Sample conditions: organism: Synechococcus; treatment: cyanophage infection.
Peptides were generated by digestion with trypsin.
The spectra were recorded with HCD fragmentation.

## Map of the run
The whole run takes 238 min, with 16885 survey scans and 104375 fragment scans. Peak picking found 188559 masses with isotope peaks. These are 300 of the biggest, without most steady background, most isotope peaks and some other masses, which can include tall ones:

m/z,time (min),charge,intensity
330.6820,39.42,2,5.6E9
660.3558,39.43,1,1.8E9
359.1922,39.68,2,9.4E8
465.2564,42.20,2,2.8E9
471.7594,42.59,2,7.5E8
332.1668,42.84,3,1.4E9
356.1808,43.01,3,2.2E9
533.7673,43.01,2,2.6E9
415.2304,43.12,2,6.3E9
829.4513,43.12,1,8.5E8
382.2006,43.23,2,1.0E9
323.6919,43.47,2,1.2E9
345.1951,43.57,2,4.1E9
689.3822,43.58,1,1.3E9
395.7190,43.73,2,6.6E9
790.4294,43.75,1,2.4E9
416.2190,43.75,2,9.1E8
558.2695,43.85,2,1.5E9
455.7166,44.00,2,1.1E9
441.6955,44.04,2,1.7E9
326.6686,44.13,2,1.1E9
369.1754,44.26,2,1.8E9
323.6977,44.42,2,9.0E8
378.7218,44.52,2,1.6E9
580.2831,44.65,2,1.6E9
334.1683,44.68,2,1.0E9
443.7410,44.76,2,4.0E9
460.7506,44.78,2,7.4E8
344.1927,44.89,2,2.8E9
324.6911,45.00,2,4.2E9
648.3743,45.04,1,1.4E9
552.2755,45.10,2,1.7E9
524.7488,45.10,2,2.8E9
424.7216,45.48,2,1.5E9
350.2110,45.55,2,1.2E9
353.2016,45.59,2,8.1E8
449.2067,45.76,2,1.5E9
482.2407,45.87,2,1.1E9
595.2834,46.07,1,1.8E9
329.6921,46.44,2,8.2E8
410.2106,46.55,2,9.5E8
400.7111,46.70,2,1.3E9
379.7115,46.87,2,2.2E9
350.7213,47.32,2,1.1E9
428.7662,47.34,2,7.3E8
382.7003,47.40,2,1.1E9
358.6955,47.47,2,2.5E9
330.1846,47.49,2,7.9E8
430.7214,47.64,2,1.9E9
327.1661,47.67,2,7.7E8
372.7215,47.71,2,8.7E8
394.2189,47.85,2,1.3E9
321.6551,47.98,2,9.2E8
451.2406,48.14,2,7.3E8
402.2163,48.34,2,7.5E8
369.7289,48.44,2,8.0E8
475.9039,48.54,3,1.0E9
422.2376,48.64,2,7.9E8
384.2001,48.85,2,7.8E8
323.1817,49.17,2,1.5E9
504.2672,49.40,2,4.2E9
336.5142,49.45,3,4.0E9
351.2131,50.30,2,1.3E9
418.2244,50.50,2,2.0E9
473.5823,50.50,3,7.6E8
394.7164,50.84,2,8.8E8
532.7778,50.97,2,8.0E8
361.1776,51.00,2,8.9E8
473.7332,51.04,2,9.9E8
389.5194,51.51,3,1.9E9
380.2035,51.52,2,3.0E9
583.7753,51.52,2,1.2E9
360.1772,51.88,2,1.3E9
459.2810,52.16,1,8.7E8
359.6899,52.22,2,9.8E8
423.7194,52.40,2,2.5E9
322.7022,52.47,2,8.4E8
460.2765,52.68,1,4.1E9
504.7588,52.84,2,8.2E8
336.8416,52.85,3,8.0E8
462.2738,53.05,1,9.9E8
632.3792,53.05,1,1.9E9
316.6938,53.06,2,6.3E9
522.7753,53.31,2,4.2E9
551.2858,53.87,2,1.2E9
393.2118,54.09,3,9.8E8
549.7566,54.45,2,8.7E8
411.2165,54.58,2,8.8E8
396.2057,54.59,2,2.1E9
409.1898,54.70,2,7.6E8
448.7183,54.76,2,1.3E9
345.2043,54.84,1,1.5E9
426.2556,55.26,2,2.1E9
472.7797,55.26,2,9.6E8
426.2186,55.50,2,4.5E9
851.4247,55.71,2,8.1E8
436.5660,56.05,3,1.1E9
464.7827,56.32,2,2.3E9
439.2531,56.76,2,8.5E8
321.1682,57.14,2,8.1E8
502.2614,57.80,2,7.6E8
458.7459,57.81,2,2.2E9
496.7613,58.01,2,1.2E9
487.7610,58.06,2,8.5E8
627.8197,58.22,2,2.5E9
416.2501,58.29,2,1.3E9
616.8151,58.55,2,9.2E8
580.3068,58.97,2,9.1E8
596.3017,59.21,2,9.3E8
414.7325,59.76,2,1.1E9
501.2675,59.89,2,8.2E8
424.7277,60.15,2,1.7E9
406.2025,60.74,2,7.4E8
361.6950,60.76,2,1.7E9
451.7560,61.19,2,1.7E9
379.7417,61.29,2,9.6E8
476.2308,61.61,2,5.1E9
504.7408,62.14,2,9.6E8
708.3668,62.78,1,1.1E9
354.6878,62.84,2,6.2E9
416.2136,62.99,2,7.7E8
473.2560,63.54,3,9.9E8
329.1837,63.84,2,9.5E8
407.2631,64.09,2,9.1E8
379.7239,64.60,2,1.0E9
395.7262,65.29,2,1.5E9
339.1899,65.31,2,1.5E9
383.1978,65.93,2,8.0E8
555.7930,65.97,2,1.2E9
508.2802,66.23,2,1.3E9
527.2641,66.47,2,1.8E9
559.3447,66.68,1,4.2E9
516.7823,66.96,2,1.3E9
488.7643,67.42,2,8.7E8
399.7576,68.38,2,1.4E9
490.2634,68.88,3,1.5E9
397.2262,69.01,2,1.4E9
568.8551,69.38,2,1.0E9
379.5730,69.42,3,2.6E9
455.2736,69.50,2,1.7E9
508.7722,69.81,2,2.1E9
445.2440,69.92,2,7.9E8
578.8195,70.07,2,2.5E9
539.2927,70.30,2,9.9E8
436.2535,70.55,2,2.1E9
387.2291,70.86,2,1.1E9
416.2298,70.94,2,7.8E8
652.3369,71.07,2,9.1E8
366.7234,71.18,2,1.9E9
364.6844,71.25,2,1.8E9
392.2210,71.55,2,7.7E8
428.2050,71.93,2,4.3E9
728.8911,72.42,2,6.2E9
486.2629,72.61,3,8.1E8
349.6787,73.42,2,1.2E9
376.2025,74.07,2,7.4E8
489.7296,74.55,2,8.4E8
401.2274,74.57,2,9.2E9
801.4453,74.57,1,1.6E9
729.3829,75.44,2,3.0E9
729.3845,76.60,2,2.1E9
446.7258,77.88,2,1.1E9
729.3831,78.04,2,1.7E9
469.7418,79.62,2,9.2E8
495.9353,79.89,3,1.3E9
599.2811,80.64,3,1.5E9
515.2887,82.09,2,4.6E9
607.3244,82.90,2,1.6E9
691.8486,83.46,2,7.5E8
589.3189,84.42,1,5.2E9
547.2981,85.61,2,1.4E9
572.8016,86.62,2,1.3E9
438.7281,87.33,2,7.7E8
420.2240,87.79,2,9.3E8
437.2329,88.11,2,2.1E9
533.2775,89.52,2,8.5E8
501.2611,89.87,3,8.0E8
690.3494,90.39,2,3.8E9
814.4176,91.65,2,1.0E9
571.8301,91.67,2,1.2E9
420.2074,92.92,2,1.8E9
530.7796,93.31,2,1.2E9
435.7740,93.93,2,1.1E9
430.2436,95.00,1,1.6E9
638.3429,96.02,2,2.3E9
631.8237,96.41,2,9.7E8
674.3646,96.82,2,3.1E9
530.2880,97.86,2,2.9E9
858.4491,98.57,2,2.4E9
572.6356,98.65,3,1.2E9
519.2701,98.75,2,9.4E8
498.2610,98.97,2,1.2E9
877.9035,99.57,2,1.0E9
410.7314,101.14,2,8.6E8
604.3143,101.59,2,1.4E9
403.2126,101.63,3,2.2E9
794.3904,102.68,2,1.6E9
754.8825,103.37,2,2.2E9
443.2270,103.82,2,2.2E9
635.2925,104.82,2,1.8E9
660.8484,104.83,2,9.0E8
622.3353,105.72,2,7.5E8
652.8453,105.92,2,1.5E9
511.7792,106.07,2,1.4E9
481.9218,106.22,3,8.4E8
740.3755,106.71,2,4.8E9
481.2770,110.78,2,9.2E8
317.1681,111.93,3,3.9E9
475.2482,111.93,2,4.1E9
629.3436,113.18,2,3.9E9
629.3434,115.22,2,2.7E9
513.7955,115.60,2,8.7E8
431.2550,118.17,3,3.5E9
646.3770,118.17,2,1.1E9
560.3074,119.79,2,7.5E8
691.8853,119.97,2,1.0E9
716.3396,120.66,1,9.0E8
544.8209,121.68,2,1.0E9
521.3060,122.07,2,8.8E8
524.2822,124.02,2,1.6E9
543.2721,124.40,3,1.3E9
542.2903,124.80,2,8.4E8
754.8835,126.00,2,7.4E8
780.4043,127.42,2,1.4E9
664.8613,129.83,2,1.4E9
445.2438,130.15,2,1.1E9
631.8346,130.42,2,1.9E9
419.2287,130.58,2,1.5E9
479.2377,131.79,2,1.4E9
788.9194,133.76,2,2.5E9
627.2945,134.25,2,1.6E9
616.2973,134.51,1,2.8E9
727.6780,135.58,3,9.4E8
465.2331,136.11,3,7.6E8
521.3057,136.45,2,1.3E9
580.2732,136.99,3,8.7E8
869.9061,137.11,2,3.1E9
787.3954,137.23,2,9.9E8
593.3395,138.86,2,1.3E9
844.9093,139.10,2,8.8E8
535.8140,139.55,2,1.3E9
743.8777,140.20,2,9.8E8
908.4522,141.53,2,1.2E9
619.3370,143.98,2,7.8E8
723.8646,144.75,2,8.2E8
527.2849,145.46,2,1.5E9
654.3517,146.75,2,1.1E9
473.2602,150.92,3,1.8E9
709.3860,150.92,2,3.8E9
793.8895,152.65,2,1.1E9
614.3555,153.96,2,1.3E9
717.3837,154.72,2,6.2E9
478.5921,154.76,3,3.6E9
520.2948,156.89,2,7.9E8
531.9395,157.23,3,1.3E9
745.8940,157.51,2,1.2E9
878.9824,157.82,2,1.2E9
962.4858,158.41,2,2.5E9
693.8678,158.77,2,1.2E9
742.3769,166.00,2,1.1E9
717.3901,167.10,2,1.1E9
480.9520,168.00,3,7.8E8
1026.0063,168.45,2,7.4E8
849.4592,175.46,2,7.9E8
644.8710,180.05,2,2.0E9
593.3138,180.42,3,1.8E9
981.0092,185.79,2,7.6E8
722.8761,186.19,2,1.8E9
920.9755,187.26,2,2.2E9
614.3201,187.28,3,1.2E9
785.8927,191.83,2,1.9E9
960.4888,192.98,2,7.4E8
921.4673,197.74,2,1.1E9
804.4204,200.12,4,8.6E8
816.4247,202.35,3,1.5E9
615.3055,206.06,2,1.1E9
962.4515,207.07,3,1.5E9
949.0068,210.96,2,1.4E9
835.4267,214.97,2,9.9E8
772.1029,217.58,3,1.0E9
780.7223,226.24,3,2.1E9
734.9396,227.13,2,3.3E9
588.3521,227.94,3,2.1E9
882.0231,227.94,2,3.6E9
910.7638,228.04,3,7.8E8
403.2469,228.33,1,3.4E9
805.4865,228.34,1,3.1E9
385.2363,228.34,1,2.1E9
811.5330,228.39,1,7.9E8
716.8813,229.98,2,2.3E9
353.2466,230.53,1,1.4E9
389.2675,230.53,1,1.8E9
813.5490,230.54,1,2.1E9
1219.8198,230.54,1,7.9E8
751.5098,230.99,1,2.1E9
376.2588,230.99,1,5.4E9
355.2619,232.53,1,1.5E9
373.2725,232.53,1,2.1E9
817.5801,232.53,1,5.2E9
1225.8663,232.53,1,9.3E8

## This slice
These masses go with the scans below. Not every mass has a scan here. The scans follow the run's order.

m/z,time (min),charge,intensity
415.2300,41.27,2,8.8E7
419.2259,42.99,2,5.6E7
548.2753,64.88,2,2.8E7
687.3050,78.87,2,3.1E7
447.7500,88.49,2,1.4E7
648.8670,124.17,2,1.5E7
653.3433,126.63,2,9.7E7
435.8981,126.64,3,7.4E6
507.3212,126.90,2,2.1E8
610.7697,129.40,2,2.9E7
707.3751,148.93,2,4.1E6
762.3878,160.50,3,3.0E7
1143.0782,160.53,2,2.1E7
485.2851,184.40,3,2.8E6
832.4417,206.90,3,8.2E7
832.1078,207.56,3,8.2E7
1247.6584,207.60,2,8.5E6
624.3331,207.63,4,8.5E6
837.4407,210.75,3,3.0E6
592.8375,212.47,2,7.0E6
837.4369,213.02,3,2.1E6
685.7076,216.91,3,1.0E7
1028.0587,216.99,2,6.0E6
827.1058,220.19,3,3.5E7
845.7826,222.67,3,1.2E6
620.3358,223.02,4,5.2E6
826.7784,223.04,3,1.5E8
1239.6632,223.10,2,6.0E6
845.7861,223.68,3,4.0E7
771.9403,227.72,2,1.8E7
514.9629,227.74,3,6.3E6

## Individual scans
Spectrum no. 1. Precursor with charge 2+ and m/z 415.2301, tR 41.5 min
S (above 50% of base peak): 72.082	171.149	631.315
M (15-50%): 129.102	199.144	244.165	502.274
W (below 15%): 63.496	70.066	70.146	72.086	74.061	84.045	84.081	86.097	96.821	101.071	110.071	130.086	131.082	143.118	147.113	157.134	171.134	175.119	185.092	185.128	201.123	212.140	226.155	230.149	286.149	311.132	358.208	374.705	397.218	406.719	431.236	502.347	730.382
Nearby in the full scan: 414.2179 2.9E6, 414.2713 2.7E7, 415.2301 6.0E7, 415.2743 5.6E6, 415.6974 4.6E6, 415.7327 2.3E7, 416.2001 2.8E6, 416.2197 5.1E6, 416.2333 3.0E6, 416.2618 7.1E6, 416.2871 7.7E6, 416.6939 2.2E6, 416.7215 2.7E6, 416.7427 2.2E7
Rank 1: VVEAQQR (0.99)
Peak assignments:
y(1) 175.119
y(3) 431.236
y(4) 502.274
y(5) 631.315
y(6) 730.382
b(2) 199.144
y(2)-NH3 286.149
a(2) 171.149
parent-NH3++ 406.719
imm. V 72.082
imm. E-H2O 84.045
imm. Q 101.071

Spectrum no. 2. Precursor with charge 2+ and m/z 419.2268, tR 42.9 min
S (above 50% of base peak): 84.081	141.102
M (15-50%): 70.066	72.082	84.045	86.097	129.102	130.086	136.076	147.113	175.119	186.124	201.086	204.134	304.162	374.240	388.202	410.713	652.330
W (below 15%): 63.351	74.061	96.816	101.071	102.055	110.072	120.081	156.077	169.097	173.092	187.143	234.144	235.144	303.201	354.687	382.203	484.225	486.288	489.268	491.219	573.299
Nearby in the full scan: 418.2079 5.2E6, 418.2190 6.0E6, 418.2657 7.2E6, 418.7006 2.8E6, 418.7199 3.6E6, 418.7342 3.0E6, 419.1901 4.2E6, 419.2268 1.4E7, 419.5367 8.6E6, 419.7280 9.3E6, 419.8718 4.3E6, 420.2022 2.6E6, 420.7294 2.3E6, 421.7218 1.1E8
Rank 1: (cam)-KYDAGVK (0.70); or K(cam)YDAGVK (0.20)
Peak assignments for the first candidate:
y(1) 147.113
y(3) 303.201
y(4) 374.240
y(5) 489.268
y(6) 652.330
b(1) 186.124
y(1)-H2O 129.102
y(1)-NH3 130.086
parent-NH3++ 410.713
imm. V 72.082
imm. K-NH3 84.081
imm. Y 136.076

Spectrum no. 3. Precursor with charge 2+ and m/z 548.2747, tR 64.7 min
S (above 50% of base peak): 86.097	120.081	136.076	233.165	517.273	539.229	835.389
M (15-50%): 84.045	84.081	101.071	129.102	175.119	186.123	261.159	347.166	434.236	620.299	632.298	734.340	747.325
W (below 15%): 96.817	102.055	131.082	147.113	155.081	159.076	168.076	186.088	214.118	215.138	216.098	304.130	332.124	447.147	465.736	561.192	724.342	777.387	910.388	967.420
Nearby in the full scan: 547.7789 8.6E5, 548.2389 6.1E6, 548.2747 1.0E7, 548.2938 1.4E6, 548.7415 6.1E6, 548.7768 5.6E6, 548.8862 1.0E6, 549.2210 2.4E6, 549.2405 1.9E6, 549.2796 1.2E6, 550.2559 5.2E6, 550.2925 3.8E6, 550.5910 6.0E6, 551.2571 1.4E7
Rank 1: FLTNADATSR (0.99)
Peak assignments:
y(1) 175.119
y(4) 434.236
y(6) 620.299
y(7) 734.340
y(8) 835.389
b(2) 261.159
y(9)-H2O++ 465.736
a(2) 233.165
internal-LT 215.138
internal-TN 216.098
imm. L/I 86.097
imm. F 120.081
Likely also present: QGYDDGLGDR, 2+, precursor 548.24. Ions: b(2) 186.088, y(3) 347.166, y(5) 517.273, y(6) 632.298, y(7) 747.325, y(8) 910.388

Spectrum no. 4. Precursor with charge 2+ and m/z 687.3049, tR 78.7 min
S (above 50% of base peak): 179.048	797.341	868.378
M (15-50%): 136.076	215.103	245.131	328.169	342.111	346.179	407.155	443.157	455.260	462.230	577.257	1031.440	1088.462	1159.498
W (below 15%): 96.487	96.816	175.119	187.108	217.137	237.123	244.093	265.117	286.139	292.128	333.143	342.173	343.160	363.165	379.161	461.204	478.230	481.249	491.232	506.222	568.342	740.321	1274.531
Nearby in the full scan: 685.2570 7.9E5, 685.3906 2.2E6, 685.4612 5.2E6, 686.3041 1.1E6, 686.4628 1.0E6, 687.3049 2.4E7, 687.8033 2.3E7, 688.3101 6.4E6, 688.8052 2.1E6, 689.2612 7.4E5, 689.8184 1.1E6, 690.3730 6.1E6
Rank 1: VDAGYAGYDSAER (0.99)
Peak assignments:
y(1) 175.119
y(4) 462.230
y(6) 740.321
y(8) 868.378
y(9) 1031.440
y(10) 1088.462
y(11) 1159.498
y(12) 1274.531
b(2) 215.103
b(3) 286.139
b(4) 343.160
b(5) 506.222
b(6) 577.257
b(8) 797.341
a(2) 187.108
a(5) 478.230
internal-DAG 244.093
internal-AGY 292.128
internal-AGYA 363.165
internal-DAGY 407.155
imm. Y 136.076

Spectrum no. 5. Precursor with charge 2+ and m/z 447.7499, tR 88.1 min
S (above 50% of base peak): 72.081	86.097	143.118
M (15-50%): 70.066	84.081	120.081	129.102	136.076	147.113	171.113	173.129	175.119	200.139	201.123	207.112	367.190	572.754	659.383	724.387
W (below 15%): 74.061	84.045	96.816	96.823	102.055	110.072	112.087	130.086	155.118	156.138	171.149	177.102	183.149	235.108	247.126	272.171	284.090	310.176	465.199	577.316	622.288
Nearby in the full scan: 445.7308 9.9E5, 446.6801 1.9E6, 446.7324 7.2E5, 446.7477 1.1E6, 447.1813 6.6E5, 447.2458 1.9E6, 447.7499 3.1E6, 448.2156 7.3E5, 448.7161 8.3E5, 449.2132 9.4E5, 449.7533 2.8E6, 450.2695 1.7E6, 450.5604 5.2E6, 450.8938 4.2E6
Rank 1: (cam)-LFTDTLK (0.30); or none of these (0.70)
Peak assignments:
y(1) 147.113
y(5) 577.316
y(6) 724.387
b(1) 171.113
y(1)-H2O 129.102
y(1)-NH3 130.086
a(1) 143.118
internal-FTDT 465.199
imm. T 74.061
imm. K-NH3 84.081
imm. L/I 86.097
imm. F 120.081

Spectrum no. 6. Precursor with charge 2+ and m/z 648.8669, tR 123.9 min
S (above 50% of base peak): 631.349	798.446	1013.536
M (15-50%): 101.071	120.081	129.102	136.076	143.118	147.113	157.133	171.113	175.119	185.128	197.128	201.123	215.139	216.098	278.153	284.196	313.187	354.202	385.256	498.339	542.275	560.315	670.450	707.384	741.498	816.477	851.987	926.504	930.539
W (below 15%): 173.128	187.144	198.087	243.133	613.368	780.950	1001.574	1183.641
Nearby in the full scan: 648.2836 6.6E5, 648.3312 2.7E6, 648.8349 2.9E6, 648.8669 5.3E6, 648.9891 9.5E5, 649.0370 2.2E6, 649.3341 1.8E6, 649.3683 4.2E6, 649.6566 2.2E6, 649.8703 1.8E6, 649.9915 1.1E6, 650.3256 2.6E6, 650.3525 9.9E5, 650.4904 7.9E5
Rank 1: IGISQGQDLPLR (0.99)
Peak assignments:
y(1) 175.119
y(3) 385.256
y(4) 498.339
y(5) 613.368
y(7) 798.446
y(8) 926.504
y(9) 1013.536
y(11) 1183.641
b(2) 171.113
b(3) 284.196
a(2) 143.118
imm. Q 101.071

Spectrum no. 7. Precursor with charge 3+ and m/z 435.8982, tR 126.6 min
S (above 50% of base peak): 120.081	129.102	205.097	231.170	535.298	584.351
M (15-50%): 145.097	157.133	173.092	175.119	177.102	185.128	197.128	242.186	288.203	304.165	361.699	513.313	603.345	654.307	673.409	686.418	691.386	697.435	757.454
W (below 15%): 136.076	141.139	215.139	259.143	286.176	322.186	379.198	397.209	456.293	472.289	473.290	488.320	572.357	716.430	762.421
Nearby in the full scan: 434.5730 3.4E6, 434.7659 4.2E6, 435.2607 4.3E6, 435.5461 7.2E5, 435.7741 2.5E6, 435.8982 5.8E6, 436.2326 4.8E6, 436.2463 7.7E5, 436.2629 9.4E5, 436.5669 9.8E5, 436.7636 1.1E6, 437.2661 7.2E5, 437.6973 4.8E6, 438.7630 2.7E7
Rank 1: ELATEAGVVNFR (0.90)
Peak assignments:
y(1) 175.119
y(2) 322.186
y(4) 535.298
y(6) 691.386
y(7) 762.421
b(4)-H2O 397.209
b(7)-H2O 654.307
a(2) 215.139
a(3) 286.176
imm. F 120.081

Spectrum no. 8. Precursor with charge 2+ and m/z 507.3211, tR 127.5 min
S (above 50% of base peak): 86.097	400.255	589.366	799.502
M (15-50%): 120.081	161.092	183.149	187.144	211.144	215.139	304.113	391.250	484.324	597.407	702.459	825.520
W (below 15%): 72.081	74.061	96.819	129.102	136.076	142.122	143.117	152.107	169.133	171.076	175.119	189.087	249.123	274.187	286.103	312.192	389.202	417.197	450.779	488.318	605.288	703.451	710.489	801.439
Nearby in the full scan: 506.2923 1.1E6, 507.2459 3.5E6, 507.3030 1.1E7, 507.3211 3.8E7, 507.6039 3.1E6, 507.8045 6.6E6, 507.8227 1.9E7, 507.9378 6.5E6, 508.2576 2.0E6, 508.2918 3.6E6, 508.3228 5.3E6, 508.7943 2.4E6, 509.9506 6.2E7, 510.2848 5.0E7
Rank 1: LTPLTTIVR (0.99)
Peak assignments:
y(1) 175.119
y(2) 274.187
y(4) 488.318
y(5) 589.366
y(7) 799.502
y(7)++ 400.255
y(8)++ 450.779
b(2) 215.139
b(3) 312.192
y(7)-H2O++ 391.250
a(2) 187.144
internal-PL-CO 183.149
internal-PL 211.144
imm. V 72.081
imm. T 74.061
imm. L/I 86.097

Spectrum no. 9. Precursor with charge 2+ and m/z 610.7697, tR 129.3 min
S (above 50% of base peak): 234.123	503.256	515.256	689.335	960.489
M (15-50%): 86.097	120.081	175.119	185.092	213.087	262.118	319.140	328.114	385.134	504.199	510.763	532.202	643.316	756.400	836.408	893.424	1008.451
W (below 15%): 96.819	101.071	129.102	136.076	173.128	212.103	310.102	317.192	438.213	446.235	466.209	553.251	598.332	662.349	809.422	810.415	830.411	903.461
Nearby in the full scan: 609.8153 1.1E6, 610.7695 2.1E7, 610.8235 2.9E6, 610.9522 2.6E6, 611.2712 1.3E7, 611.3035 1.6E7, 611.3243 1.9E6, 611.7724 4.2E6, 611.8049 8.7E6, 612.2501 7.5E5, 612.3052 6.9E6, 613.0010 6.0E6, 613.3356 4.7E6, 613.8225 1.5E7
Rank 1: DPDGFWGEAAR (0.99)
Peak assignments:
y(1) 175.119
y(3) 317.192
y(4) 446.235
y(5) 503.256
y(6) 689.335
y(7) 836.408
y(8) 893.424
y(9) 1008.451
y(10)++ 553.251
b(2) 213.087
b(3) 328.114
b(4) 385.134
b(5) 532.202
y(8)-H2O++ 438.213
b(3)-H2O 310.102
a(2) 185.092
imm. F 120.081

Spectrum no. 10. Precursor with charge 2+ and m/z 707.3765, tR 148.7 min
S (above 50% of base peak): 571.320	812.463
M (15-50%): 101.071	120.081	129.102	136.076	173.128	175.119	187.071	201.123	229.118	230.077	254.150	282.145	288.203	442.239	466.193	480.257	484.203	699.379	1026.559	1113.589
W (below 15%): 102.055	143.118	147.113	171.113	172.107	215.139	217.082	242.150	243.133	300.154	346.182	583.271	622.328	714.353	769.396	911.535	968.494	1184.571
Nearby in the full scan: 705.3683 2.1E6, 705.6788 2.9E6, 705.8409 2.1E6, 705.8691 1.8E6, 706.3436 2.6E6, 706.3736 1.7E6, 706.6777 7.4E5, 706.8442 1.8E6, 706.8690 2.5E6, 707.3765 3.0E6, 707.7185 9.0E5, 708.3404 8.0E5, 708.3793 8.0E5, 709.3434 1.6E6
Rank 1: no confident match

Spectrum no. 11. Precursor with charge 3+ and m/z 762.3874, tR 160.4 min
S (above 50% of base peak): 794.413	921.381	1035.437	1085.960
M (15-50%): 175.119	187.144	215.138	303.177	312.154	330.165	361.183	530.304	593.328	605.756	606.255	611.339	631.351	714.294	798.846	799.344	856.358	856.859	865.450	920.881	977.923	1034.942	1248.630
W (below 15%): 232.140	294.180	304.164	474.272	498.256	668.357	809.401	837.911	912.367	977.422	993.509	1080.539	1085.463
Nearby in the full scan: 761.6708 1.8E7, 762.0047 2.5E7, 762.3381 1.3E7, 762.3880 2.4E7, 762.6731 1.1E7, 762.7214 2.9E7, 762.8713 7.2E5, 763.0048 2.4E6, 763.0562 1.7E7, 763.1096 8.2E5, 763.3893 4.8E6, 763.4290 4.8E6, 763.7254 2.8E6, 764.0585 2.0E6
Rank 1: GEPLTLGPANSPASQAYTNIAGR (0.99)
Peak assignments:
y(1) 175.119
y(2) 232.140
y(3) 303.177
y(5) 530.304
y(6) 631.351
y(7) 794.413
y(8) 865.450
y(9) 993.509
y(10) 1080.539
y(12) 1248.630
y(16)++ 809.401
y(17)++ 837.911
b(5) 498.256
b(6) 611.339
b(7) 668.357
b(6)-H2O 593.328

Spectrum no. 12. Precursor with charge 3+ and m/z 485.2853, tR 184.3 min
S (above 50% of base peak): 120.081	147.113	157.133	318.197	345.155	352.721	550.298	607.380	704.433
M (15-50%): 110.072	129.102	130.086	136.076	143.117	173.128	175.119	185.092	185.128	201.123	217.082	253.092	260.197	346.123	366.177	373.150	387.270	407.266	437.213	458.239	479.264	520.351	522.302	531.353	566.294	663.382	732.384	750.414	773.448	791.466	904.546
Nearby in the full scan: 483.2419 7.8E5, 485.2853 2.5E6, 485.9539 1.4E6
Rank 1: AIDHLLSPSLFLK (0.99)
Peak assignments:
y(1) 147.113
y(2) 260.197
y(3) 407.266
y(4) 520.351
y(5) 607.380
y(6) 704.433
y(6)++ 352.721
y(7) 791.466
y(8) 904.546
b(2) 185.128
b(4) 437.213
b(5) 550.298
b(6) 663.382
b(7) 750.414
y(1)-H2O 129.102
y(1)-NH3 130.086
y(7)-H2O 773.448
a(2) 157.133
a(5) 522.302
internal-LS-CO 173.128
internal-SP 185.092
internal-LS 201.123
internal-DH 253.092
internal-IDH 366.177
internal-IDHL 479.264
imm. H 110.072
imm. F 120.081

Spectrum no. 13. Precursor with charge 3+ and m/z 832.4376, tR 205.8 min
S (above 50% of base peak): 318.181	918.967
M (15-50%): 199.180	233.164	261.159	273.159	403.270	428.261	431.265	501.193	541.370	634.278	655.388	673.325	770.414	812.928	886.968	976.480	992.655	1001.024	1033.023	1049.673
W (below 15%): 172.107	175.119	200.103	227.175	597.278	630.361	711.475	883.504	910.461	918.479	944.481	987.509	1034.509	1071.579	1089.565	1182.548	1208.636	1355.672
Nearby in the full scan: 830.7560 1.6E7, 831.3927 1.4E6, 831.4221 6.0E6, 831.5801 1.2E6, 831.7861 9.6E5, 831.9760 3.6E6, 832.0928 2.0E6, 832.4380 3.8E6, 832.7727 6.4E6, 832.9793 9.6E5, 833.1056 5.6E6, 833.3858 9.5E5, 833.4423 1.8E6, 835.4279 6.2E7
Rank 1: GLFIIDPDGVIM(ox)HSTIN(deam)NLPVGR (0.98)
Peak assignments:
y(1) 175.119
y(4) 428.261
y(6) 655.388
y(7) 770.414
y(8) 883.504
y(10) 1071.579
y(11) 1208.636
y(12) 1355.672
y(15)++ 812.928
y(17)++ 918.967
y(18)++ 976.480
y(19)++ 1033.023
y(20)++ 1089.565
b(3) 318.181
b(4) 431.265
y(17)-CH4SO++ 886.968
y(18)-CH4SO++ 944.481
y(19)-CH4SO++ 1001.024
b(9)-H2O 910.461
a(4) 403.270
internal-II-CO 199.180
internal-II 227.175
internal-LF-CO 233.164
internal-LF 261.159

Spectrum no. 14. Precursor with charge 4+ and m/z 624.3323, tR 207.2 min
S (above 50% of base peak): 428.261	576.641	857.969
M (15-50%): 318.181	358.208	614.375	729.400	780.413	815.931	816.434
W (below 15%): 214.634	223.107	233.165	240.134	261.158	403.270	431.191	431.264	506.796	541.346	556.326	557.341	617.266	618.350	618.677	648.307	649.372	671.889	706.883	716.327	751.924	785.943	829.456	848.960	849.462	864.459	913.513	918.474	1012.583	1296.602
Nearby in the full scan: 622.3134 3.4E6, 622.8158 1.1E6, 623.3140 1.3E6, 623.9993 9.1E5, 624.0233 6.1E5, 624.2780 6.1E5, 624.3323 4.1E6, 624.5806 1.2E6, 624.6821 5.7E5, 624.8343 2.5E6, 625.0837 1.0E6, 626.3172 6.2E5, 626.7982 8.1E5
Compared with scan 13, this peptide measures about 0.99 Da lighter. Recurring here: that scan's b(3), b(4) and y(4). Shifted by that mass, divided by the ion's charge: scan 13's y(17)++ to 918.474.
Rank 1: GLFIIDPDGVIM(ox)HSTINNLPVGR (0.60); or none of these (0.40)
Peak assignments:
y(4) 428.261
y(4)++ 214.634
y(5) 541.346
y(17)++ 918.474
b(3) 318.181
b(4) 431.264
a(4) 403.270

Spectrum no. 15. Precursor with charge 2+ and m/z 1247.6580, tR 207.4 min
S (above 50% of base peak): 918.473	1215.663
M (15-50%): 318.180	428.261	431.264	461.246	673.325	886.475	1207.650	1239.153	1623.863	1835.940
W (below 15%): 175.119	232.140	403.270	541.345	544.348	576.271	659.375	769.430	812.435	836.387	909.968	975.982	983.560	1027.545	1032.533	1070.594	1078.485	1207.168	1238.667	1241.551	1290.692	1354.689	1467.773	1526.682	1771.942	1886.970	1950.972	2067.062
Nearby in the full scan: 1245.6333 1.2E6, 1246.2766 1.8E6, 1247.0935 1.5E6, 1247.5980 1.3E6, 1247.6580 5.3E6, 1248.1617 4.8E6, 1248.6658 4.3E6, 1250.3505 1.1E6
Relative to scan 13, this peptide measures about 0.99 Da lighter. The peaks in common include scan 13's b(3), b(4), y(1) and y(4). Moved by the same mass, divided by the ion's charge: that scan's y(7) to 769.430, y(10) to 1070.594, y(11) to 1207.650, y(12) to 1354.689, y(15)++ to 812.435.
Rank 1: GLFIIDPDGVIM(ox)HSTINNLPVGR (0.99)
Peak assignments:
y(1) 175.119
y(2) 232.140
y(4) 428.261
y(5) 541.345
y(7) 769.430
y(9) 983.560
y(10) 1070.594
y(11) 1207.650
y(12) 1354.689
y(13) 1467.773
y(15) 1623.863
y(15)++ 812.435
y(17) 1835.940
y(17)++ 918.473
y(18) 1950.972
y(18)++ 975.982
y(19)++ 1032.533
b(3) 318.180
b(4) 431.264
b(5) 544.348
b(6) 659.375
b(10) 1027.545
b(19) 2067.062
y(12)-CH4SO 1290.692
y(17)-CH4SO 1771.942
y(17)-CH4SO++ 886.475
y(17)-NH3++ 909.968
y(18)-CH4SO 1886.970
a(4) 403.270
parent-CH4SO++ 1215.663
parent-NH3++ 1239.153

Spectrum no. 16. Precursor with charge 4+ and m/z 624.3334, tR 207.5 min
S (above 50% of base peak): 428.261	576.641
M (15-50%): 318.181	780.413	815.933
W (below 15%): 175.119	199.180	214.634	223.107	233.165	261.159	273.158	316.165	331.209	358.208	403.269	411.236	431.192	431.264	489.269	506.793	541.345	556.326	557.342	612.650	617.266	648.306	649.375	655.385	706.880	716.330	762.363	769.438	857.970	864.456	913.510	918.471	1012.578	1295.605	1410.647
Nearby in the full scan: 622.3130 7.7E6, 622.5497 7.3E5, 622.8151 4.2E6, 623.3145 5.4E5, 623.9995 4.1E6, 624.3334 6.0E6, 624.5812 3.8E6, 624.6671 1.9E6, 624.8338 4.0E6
The same neutral mass as scan 15, in a different charge state and at about the same time. Shared peaks include that scan's b(3), b(4), y(1), y(4), y(5) and y(17)++.
Rank 1: GLFIIDPDGVIM(ox)HSTINNLPVGR (0.90)
Peak assignments:
y(1) 175.119
y(3) 331.209
y(4) 428.261
y(4)++ 214.634
y(5) 541.345
y(6) 655.385
y(17)++ 918.471
y(17)+++ 612.650
b(3) 318.181
b(4) 431.264
y(4)-NH3 411.236
a(4) 403.269
internal-FIID 489.269

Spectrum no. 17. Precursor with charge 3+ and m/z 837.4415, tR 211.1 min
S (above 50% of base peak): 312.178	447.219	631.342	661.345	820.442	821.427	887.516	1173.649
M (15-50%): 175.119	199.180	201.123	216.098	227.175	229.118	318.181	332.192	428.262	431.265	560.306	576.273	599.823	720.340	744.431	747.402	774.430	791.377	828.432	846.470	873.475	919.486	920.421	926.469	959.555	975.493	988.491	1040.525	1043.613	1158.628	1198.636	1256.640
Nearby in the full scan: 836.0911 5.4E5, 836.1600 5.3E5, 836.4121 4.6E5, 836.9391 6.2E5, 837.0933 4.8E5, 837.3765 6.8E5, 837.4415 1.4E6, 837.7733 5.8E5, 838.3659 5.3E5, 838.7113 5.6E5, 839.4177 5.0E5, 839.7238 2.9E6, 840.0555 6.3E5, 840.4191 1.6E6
Rank 1: GLFIIDPDGVIM(ox)H(ox)STINNLPVGR (0.30); or none of these (0.70)
Peak assignments:
y(1) 175.119
y(4) 428.262
y(17)++ 926.469
y(19)++ 1040.525
b(3) 318.181
b(4) 431.265

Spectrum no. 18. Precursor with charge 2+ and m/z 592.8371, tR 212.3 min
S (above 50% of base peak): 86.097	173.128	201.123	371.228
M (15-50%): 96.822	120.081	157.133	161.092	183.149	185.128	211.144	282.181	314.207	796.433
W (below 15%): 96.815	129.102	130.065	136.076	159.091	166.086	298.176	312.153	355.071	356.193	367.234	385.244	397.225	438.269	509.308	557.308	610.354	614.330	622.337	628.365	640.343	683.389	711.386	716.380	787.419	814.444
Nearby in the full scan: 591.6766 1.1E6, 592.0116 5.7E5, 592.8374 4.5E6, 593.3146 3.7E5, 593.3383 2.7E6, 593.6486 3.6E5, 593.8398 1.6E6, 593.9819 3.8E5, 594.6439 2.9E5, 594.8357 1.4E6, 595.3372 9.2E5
Rank 1: SLLAAATWPLAA (0.99)
Peak assignments:
y(2) 161.092
y(4) 371.228
y(5) 557.308
b(2) 201.123
b(3) 314.207
b(4) 385.244
b(7) 628.365
b(8) 814.444
y(6)-H2O 640.343
y(7)-H2O 711.386
b(4)-H2O 367.234
b(5)-H2O 438.269
b(6)-H2O 509.308
b(7)-H2O 610.354
b(8)-H2O 796.433
a(2) 173.128
internal-LA-CO 157.133
internal-PL-CO 183.149
internal-LA 185.128
internal-PL 211.144
internal-PLA 282.181
internal-WPL 397.225
imm. L/I 86.097
imm. W 159.091

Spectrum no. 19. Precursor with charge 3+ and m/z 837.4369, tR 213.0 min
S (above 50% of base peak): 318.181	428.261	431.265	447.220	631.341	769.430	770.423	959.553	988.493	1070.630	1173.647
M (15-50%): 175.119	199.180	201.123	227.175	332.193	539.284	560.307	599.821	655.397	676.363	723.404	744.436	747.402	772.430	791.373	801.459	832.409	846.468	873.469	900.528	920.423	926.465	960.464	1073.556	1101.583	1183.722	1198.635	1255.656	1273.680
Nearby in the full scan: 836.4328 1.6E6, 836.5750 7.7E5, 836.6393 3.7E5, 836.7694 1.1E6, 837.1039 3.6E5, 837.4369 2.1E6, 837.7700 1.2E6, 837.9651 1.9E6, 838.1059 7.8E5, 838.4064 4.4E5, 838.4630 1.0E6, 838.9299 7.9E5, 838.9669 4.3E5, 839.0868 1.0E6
Rank 1: GLFIIDPDGVIM(diox)HSTINNLPVGR (0.35); or none of these (0.65)
Peak assignments:
y(1) 175.119
y(4) 428.261
y(7) 769.430
y(17)++ 926.465
b(3) 318.181
b(4) 431.265
parent++ 1255.656

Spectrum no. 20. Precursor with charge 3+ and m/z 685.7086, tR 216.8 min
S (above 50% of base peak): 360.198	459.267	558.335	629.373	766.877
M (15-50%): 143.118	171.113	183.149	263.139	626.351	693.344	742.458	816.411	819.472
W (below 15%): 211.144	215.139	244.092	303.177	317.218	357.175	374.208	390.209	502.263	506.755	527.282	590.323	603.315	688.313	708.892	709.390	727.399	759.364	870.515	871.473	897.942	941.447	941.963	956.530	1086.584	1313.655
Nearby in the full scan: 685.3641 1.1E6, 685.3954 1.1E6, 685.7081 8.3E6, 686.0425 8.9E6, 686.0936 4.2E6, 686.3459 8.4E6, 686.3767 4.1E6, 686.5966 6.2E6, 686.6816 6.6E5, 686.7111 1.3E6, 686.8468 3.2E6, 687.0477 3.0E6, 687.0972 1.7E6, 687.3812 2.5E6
Rank 1: GLDQLVTLESEQIAVVGAGR (0.99)
Peak assignments:
y(3) 303.177
y(4) 360.198
y(5) 459.267
y(6) 558.335
y(7) 629.373
y(8) 742.458
y(9) 870.515
y(11) 1086.584
b(2) 171.113
b(5) 527.282
b(6) 626.351
b(7) 727.399
b(12) 1313.655
b(7)-H2O 709.390
a(2) 143.118
internal-TL 215.139
internal-DQ 244.092
internal-LDQ 357.175

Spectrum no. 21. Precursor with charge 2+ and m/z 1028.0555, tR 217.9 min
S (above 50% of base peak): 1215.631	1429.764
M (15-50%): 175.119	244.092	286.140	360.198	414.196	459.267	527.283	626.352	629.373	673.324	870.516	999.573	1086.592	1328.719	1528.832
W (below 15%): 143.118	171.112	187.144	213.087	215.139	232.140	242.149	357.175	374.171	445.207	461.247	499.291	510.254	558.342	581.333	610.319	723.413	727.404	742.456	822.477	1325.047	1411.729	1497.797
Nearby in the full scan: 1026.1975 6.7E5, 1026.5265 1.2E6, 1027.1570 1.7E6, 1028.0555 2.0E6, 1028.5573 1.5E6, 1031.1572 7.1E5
The same neutral mass as scan 20, at another charge. Recurring here: scan 20's b(6), b(7), y(4), y(5), y(7), y(8), y(9) and y(11).
Rank 1: GLDQLVTLESEQIAVVGAGR (0.99)
Peak assignments:
y(1) 175.119
y(2) 232.140
y(4) 360.198
y(5) 459.267
y(7) 629.373
y(8) 742.456
y(9) 870.516
y(11) 1086.592
y(12) 1215.631
y(13) 1328.719
y(14) 1429.764
y(15) 1528.832
b(2) 171.112
b(3) 286.140
b(4) 414.196
b(5) 527.283
b(6) 626.352
b(7) 727.404
b(5)-NH3 510.254
b(8)-H2O 822.477
a(2) 143.118
a(5) 499.291
internal-TL-CO 187.144
internal-TL 215.139
internal-QL 242.149
internal-DQ 244.092
internal-LDQ 357.175

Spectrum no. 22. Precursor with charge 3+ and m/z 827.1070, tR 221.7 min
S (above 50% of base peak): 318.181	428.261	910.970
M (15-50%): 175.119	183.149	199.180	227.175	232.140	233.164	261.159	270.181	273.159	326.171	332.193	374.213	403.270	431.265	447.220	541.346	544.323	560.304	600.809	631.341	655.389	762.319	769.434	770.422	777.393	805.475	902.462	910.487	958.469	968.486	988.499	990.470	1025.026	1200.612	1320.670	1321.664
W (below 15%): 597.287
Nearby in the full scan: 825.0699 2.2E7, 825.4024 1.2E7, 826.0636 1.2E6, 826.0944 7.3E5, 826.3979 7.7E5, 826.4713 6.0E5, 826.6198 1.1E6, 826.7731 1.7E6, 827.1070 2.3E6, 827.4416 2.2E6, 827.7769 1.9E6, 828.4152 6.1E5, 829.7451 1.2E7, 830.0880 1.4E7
Compared with scan 13, this peptide measures about 15.99 Da lighter. Recurring here: scan 13's b(3), b(4), y(1), y(4), y(6) and y(7). Moved by the same mass, divided by the ion's charge: scan 13's y(17)++ to 910.970, y(18)++ to 968.486, y(19)++ to 1025.026.
Rank 1: GLFIIDPDGVIMHSTIN(deam)NLPVGR (0.60); or none of these (0.40)
Peak assignments:
y(1) 175.119
y(2) 232.140
y(4) 428.261
y(5) 541.346
y(6) 655.389
y(7) 770.422
y(17)++ 910.970
y(18)++ 968.486
y(19)++ 1025.026
b(3) 318.181
b(4) 431.265
y(12)-H2O 1321.664
y(17)-NH3++ 902.462
a(4) 403.270
internal-II-CO 199.180
internal-II 227.175
internal-LF-CO 233.164
internal-LF 261.159
internal-GVI 270.181
internal-IDP 326.171

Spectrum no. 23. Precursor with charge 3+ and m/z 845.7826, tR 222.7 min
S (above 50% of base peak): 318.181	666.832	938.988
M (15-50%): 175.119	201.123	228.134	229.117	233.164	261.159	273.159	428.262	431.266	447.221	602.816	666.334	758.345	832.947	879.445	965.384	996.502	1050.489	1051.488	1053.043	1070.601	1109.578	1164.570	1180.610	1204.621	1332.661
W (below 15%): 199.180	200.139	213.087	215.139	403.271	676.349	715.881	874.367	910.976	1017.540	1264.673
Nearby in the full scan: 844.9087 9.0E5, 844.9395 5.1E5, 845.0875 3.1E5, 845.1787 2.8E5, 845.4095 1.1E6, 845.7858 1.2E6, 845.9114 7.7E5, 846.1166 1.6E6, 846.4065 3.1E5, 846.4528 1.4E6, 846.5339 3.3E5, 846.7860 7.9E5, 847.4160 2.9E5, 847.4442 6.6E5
Rank 1: GLFIIDPDGVIMH(cam)STINNLPVGR (0.40); or none of these (0.60)
Peak assignments:
y(1) 175.119
y(4) 428.262
y(10) 1070.601
y(11) 1264.673
y(15)++ 832.947
y(17)++ 938.988
y(18)++ 996.502
y(19)++ 1053.043
y(20)++ 1109.578
b(3) 318.181
b(4) 431.266
a(4) 403.271
internal-IN-CO 200.139
internal-ID-CO 201.123
internal-DP 213.087
internal-TI 215.139
internal-IN 228.134
internal-ID 229.117
internal-LF-CO 233.164
internal-LF 261.159

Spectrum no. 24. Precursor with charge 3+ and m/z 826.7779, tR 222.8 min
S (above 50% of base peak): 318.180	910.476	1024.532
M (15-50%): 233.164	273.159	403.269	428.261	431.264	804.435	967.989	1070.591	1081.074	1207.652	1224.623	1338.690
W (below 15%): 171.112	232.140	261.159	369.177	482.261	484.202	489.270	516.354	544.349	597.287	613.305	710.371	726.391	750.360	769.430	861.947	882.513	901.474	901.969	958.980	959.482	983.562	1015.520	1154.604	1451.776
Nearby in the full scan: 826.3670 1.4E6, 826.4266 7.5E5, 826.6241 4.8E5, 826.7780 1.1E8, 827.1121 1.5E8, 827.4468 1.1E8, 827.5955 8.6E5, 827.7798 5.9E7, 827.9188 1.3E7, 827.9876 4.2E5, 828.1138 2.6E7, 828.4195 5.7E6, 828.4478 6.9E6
Against scan 15, the neutral mass is about 15.99 Da lighter. Recurring here: scan 15's b(4), b(5), y(2), y(4), y(7), y(9), y(10) and y(11). Shifted by that mass, divided by the ion's charge: that scan's y(12) to 1338.690, y(13) to 1451.776, y(15)++ to 804.435, y(17)++ to 910.476, y(18)++ to 967.989.
Rank 1: GLFIIDPDGVIMHSTINNLPVGR (0.99)
Peak assignments:
y(2) 232.140
y(4) 428.261
y(7) 769.430
y(8) 882.513
y(9) 983.562
y(10) 1070.591
y(11) 1207.652
y(12) 1338.690
y(13) 1451.776
y(13)++ 726.391
y(15)++ 804.435
y(16)++ 861.947
y(17)++ 910.476
y(18)++ 967.989
y(19)++ 1024.532
y(20)++ 1081.074
y(21)++ 1154.604
b(2) 171.112
b(3) 318.180
b(4) 431.264
b(5) 544.349
y(17)-H2O++ 901.474
y(17)-NH3++ 901.969
y(18)-H2O++ 958.980
y(18)-NH3++ 959.482
y(19)-H2O++ 1015.520
a(4) 403.269
a(5) 516.354
internal-LF-CO 233.164
internal-LF 261.159
internal-PDGV 369.177
internal-PDGVI 482.261
internal-FIID 489.270
internal-PDGVIM 613.305

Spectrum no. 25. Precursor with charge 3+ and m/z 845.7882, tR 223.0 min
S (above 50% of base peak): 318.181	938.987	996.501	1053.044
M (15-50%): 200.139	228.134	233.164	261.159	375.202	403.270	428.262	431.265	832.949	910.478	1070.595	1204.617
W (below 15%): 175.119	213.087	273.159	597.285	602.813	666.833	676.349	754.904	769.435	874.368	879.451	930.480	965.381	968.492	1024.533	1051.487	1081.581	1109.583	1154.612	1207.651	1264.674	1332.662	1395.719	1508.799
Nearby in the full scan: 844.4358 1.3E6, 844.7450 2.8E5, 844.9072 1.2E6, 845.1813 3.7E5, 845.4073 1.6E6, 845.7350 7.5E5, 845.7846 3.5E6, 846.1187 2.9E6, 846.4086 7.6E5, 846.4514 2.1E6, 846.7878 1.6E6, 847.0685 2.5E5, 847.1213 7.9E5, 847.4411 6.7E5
Against scan 24, this peptide measures about 57.03 Da heavier. Shared peaks include scan 24's b(3), b(4), y(4), y(7) and y(10). Moved by the same mass, divided by the ion's charge: scan 24's y(11) to 1264.674, y(12) to 1395.719, y(13) to 1508.799, y(13)++ to 754.904, y(15)++ to 832.949.
Rank 1: GLFIIDPDGVIMH(cam)STINNLPVGR (0.65); or GLFIIDPDGVIM(cam)HSTINNLPVGR (0.05); or none of these (0.30)
Peak assignments for the first candidate:
y(1) 175.119
y(4) 428.262
y(7) 769.435
y(10) 1070.595
y(11) 1264.674
y(12) 1395.719
y(13) 1508.799
y(13)++ 754.904
y(15)++ 832.949
y(17)++ 938.987
y(18)++ 996.501
y(19)++ 1053.044
y(20)++ 1109.583
b(3) 318.181
b(4) 431.265
y(17)-NH3++ 930.480
a(4) 403.270
internal-IN-CO 200.139
internal-DP 213.087
internal-IN 228.134
internal-LF-CO 233.164
internal-LF 261.159

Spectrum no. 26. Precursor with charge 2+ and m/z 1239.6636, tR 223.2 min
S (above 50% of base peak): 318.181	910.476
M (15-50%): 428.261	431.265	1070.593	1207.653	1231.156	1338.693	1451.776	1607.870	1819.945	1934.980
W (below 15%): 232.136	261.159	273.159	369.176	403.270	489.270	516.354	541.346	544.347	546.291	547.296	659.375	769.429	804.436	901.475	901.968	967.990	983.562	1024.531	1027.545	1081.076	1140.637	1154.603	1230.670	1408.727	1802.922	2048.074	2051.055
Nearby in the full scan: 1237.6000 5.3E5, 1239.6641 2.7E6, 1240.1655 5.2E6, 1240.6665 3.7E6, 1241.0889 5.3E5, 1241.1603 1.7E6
The same neutral mass as scan 24, at another charge and at about the same time. Recurring here: scan 24's y(12), y(13), y(15)++, y(17)++, y(18)++, y(19)++, y(20)++ and y(21)++.
Rank 1: GLFIIDPDGVIMHSTINNLPVGR (0.99)
Peak assignments:
y(4) 428.261
y(5) 541.346
y(7) 769.429
y(9) 983.562
y(10) 1070.593
y(11) 1207.653
y(12) 1338.693
y(13) 1451.776
y(15) 1607.870
y(15)++ 804.436
y(17) 1819.945
y(17)++ 910.476
y(18) 1934.980
y(18)++ 967.990
y(19)++ 1024.531
y(20)++ 1081.076
y(21)++ 1154.603
b(3) 318.181
b(4) 431.265
b(5) 544.347
b(6) 659.375
b(10) 1027.545
b(11) 1140.637
b(13) 1408.727
b(19) 2051.055
y(17)-NH3 1802.922
y(17)-H2O++ 901.475
y(17)-NH3++ 901.968
a(4) 403.270
a(5) 516.354
parent-NH3++ 1231.156
internal-LF 261.159
internal-PDGV 369.176
internal-FIID 489.270

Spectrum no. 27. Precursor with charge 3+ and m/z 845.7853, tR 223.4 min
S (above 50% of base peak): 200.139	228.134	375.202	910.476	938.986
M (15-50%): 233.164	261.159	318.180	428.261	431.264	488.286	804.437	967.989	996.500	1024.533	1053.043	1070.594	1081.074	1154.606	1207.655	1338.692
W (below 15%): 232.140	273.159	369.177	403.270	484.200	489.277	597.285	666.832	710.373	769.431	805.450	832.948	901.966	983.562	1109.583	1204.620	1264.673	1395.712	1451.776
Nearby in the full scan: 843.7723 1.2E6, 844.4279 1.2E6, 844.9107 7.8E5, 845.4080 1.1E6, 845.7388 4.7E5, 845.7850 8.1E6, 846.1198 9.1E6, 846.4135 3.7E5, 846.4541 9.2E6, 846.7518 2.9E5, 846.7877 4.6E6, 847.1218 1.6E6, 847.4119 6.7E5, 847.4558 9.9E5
Relative to scan 26, this peptide measures about 57.02 Da heavier. The peaks in common include that scan's y(12), y(13), y(15)++, y(17)++, y(18)++, y(19)++, y(20)++ and y(21)++. Moved by the same mass: that scan's b(3) to 375.202, b(4) to 488.286.
Rank 1: (cam)-GLFIIDPDGVIMHSTINNLPVGR (0.70); or none of these (0.30)
Peak assignments:
y(2) 232.140
y(4) 428.261
y(7) 769.431
y(9) 983.562
y(10) 1070.594
y(11) 1207.655
y(12) 1338.692
y(13) 1451.776
y(15)++ 804.437
y(17)++ 910.476
y(18)++ 967.989
y(19)++ 1024.533
y(20)++ 1081.074
y(21)++ 1154.606
b(2) 228.134
b(3) 375.202
b(4) 488.286
y(17)-NH3++ 901.966
a(2) 200.139
internal-LF-CO 233.164
internal-LF 261.159
internal-PDGV 369.177

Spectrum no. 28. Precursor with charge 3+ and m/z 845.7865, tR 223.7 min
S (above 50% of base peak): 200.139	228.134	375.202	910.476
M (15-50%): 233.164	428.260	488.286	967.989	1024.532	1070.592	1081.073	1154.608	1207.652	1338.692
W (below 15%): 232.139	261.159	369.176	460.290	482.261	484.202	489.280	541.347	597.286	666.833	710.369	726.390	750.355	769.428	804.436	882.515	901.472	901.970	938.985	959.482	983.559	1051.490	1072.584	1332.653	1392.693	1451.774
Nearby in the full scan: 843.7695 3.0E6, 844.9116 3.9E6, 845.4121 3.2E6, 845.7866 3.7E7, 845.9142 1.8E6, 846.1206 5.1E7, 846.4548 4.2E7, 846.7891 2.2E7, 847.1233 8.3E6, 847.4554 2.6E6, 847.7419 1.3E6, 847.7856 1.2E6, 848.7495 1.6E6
Compared with scan 26, the neutral mass is about 57.03 Da heavier. Shared peaks include that scan's y(12), y(13), y(15)++, y(17)++, y(18)++, y(19)++, y(20)++ and y(21)++. Moved by the same mass: that scan's b(3) to 375.202, b(4) to 488.286.
Rank 1: (cam)-GLFIIDPDGVIMHSTINNLPVGR (0.70); or none of these (0.30)
Peak assignments:
y(2) 232.139
y(4) 428.260
y(5) 541.347
y(7) 769.428
y(8) 882.515
y(9) 983.559
y(10) 1070.592
y(11) 1207.652
y(12) 1338.692
y(13) 1451.774
y(13)++ 726.390
y(15)++ 804.436
y(17)++ 910.476
y(18)++ 967.989
y(19)++ 1024.532
y(20)++ 1081.073
y(21)++ 1154.608
b(2) 228.134
b(3) 375.202
b(4) 488.286
y(17)-H2O++ 901.472
y(17)-NH3++ 901.970
y(18)-NH3++ 959.482
a(2) 200.139
a(4) 460.290
internal-LF-CO 233.164
internal-LF 261.159
internal-PDGV 369.176
internal-PDGVI 482.261

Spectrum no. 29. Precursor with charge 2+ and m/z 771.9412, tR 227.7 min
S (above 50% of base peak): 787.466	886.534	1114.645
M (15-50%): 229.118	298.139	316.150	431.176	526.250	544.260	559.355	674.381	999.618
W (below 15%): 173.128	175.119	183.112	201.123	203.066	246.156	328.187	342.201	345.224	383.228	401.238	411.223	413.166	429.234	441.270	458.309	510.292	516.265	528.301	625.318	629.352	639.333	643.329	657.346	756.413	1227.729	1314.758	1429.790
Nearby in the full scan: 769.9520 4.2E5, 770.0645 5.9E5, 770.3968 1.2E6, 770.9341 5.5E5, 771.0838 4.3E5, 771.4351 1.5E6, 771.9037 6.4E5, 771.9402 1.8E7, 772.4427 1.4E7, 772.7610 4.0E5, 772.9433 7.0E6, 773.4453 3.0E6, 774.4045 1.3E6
Rank 1: IDSLDLVIDTIVAR (0.99)
Peak assignments:
y(1) 175.119
y(2) 246.156
y(3) 345.224
y(4) 458.309
y(5) 559.355
y(6) 674.381
y(7) 787.466
y(8) 886.534
y(9) 999.618
y(10) 1114.645
y(11) 1227.729
y(12) 1314.758
y(13) 1429.790
b(2) 229.118
b(3) 316.150
b(4) 429.234
b(5) 544.260
b(6) 657.346
b(7) 756.413
b(3)-H2O 298.139
b(4)-H2O 411.223
b(5)-H2O 526.250
b(6)-H2O 639.333
a(2) 201.123
a(4) 401.238
a(5) 516.265
a(6) 629.352
internal-DS 203.066
internal-DLV 328.187
internal-LDL 342.201
internal-DSLD 431.176
internal-LDLV 441.270

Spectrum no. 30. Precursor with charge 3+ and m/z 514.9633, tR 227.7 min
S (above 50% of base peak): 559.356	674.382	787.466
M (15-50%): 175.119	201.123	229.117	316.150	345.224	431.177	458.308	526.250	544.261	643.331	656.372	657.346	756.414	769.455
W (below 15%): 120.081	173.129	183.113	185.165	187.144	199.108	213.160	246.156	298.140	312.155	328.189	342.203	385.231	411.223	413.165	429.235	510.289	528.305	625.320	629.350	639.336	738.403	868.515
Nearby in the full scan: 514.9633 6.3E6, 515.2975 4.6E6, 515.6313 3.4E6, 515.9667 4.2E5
The same neutral mass as scan 29, in a different charge state and at about the same time. The peaks in common include that scan's b(7), y(1), y(2), y(3), y(4), y(5), y(6) and y(7).
Rank 1: IDSLDLVIDTIVAR (0.99)
Peak assignments:
y(1) 175.119
y(2) 246.156
y(3) 345.224
y(4) 458.308
y(5) 559.356
y(6) 674.382
y(7) 787.466
b(2) 229.117
b(3) 316.150
b(4) 429.235
b(5) 544.261
b(6) 657.346
b(7) 756.414
y(6)-H2O 656.372
y(7)-H2O 769.455
y(7)-H2O++ 385.231
b(3)-H2O 298.140
b(4)-H2O 411.223
b(5)-H2O 526.250
b(6)-H2O 639.336
b(7)-H2O 738.403
a(2) 201.123
a(6) 629.350
internal-LV-CO 185.165
internal-LV 213.160
internal-DLV 328.189
internal-LDL 342.203
internal-DSLD 431.177

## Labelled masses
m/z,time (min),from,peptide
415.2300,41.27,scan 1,VVEAQQR
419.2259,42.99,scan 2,(cam)-KYDAGVK (site uncertain)
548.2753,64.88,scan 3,FLTNADATSR
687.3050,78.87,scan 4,VDAGYAGYDSAER
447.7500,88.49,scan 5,(cam)-LFTDTLK (only a guess)
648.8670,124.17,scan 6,IGISQGQDLPLR
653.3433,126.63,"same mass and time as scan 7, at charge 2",ELATEAGVVNFR
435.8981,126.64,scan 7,ELATEAGVVNFR
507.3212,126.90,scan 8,LTPLTTIVR
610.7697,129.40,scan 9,DPDGFWGEAAR
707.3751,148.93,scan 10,unknown
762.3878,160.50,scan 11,GEPLTLGPANSPASQAYTNIAGR
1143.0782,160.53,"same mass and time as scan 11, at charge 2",GEPLTLGPANSPASQAYTNIAGR
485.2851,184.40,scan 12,AIDHLLSPSLFLK
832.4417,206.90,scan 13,GLFIIDPDGVIM(ox)HSTIN(deam)NLPVGR
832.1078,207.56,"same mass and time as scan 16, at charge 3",GLFIIDPDGVIM(ox)HSTINNLPVGR
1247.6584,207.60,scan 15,GLFIIDPDGVIM(ox)HSTINNLPVGR
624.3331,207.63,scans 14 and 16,GLFIIDPDGVIM(ox)HSTINNLPVGR
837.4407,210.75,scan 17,GLFIIDPDGVIM(ox)H(ox)STINNLPVGR (only a guess)
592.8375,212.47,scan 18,SLLAAATWPLAA
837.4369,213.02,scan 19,GLFIIDPDGVIM(diox)HSTINNLPVGR (only a guess)
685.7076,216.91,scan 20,GLDQLVTLESEQIAVVGAGR
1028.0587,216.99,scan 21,GLDQLVTLESEQIAVVGAGR
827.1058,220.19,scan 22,GLFIIDPDGVIMHSTIN(deam)NLPVGR (uncertain)
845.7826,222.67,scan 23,GLFIIDPDGVIMH(cam)STINNLPVGR (only a guess)
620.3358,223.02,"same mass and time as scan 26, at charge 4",GLFIIDPDGVIMHSTINNLPVGR
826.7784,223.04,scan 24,GLFIIDPDGVIMHSTINNLPVGR
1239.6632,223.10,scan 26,GLFIIDPDGVIMHSTINNLPVGR
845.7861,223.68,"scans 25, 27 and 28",(cam)-GLFIIDPDGVIMHSTINNLPVGR (uncertain)
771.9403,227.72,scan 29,IDSLDLVIDTIVAR
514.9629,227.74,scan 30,IDSLDLVIDTIVAR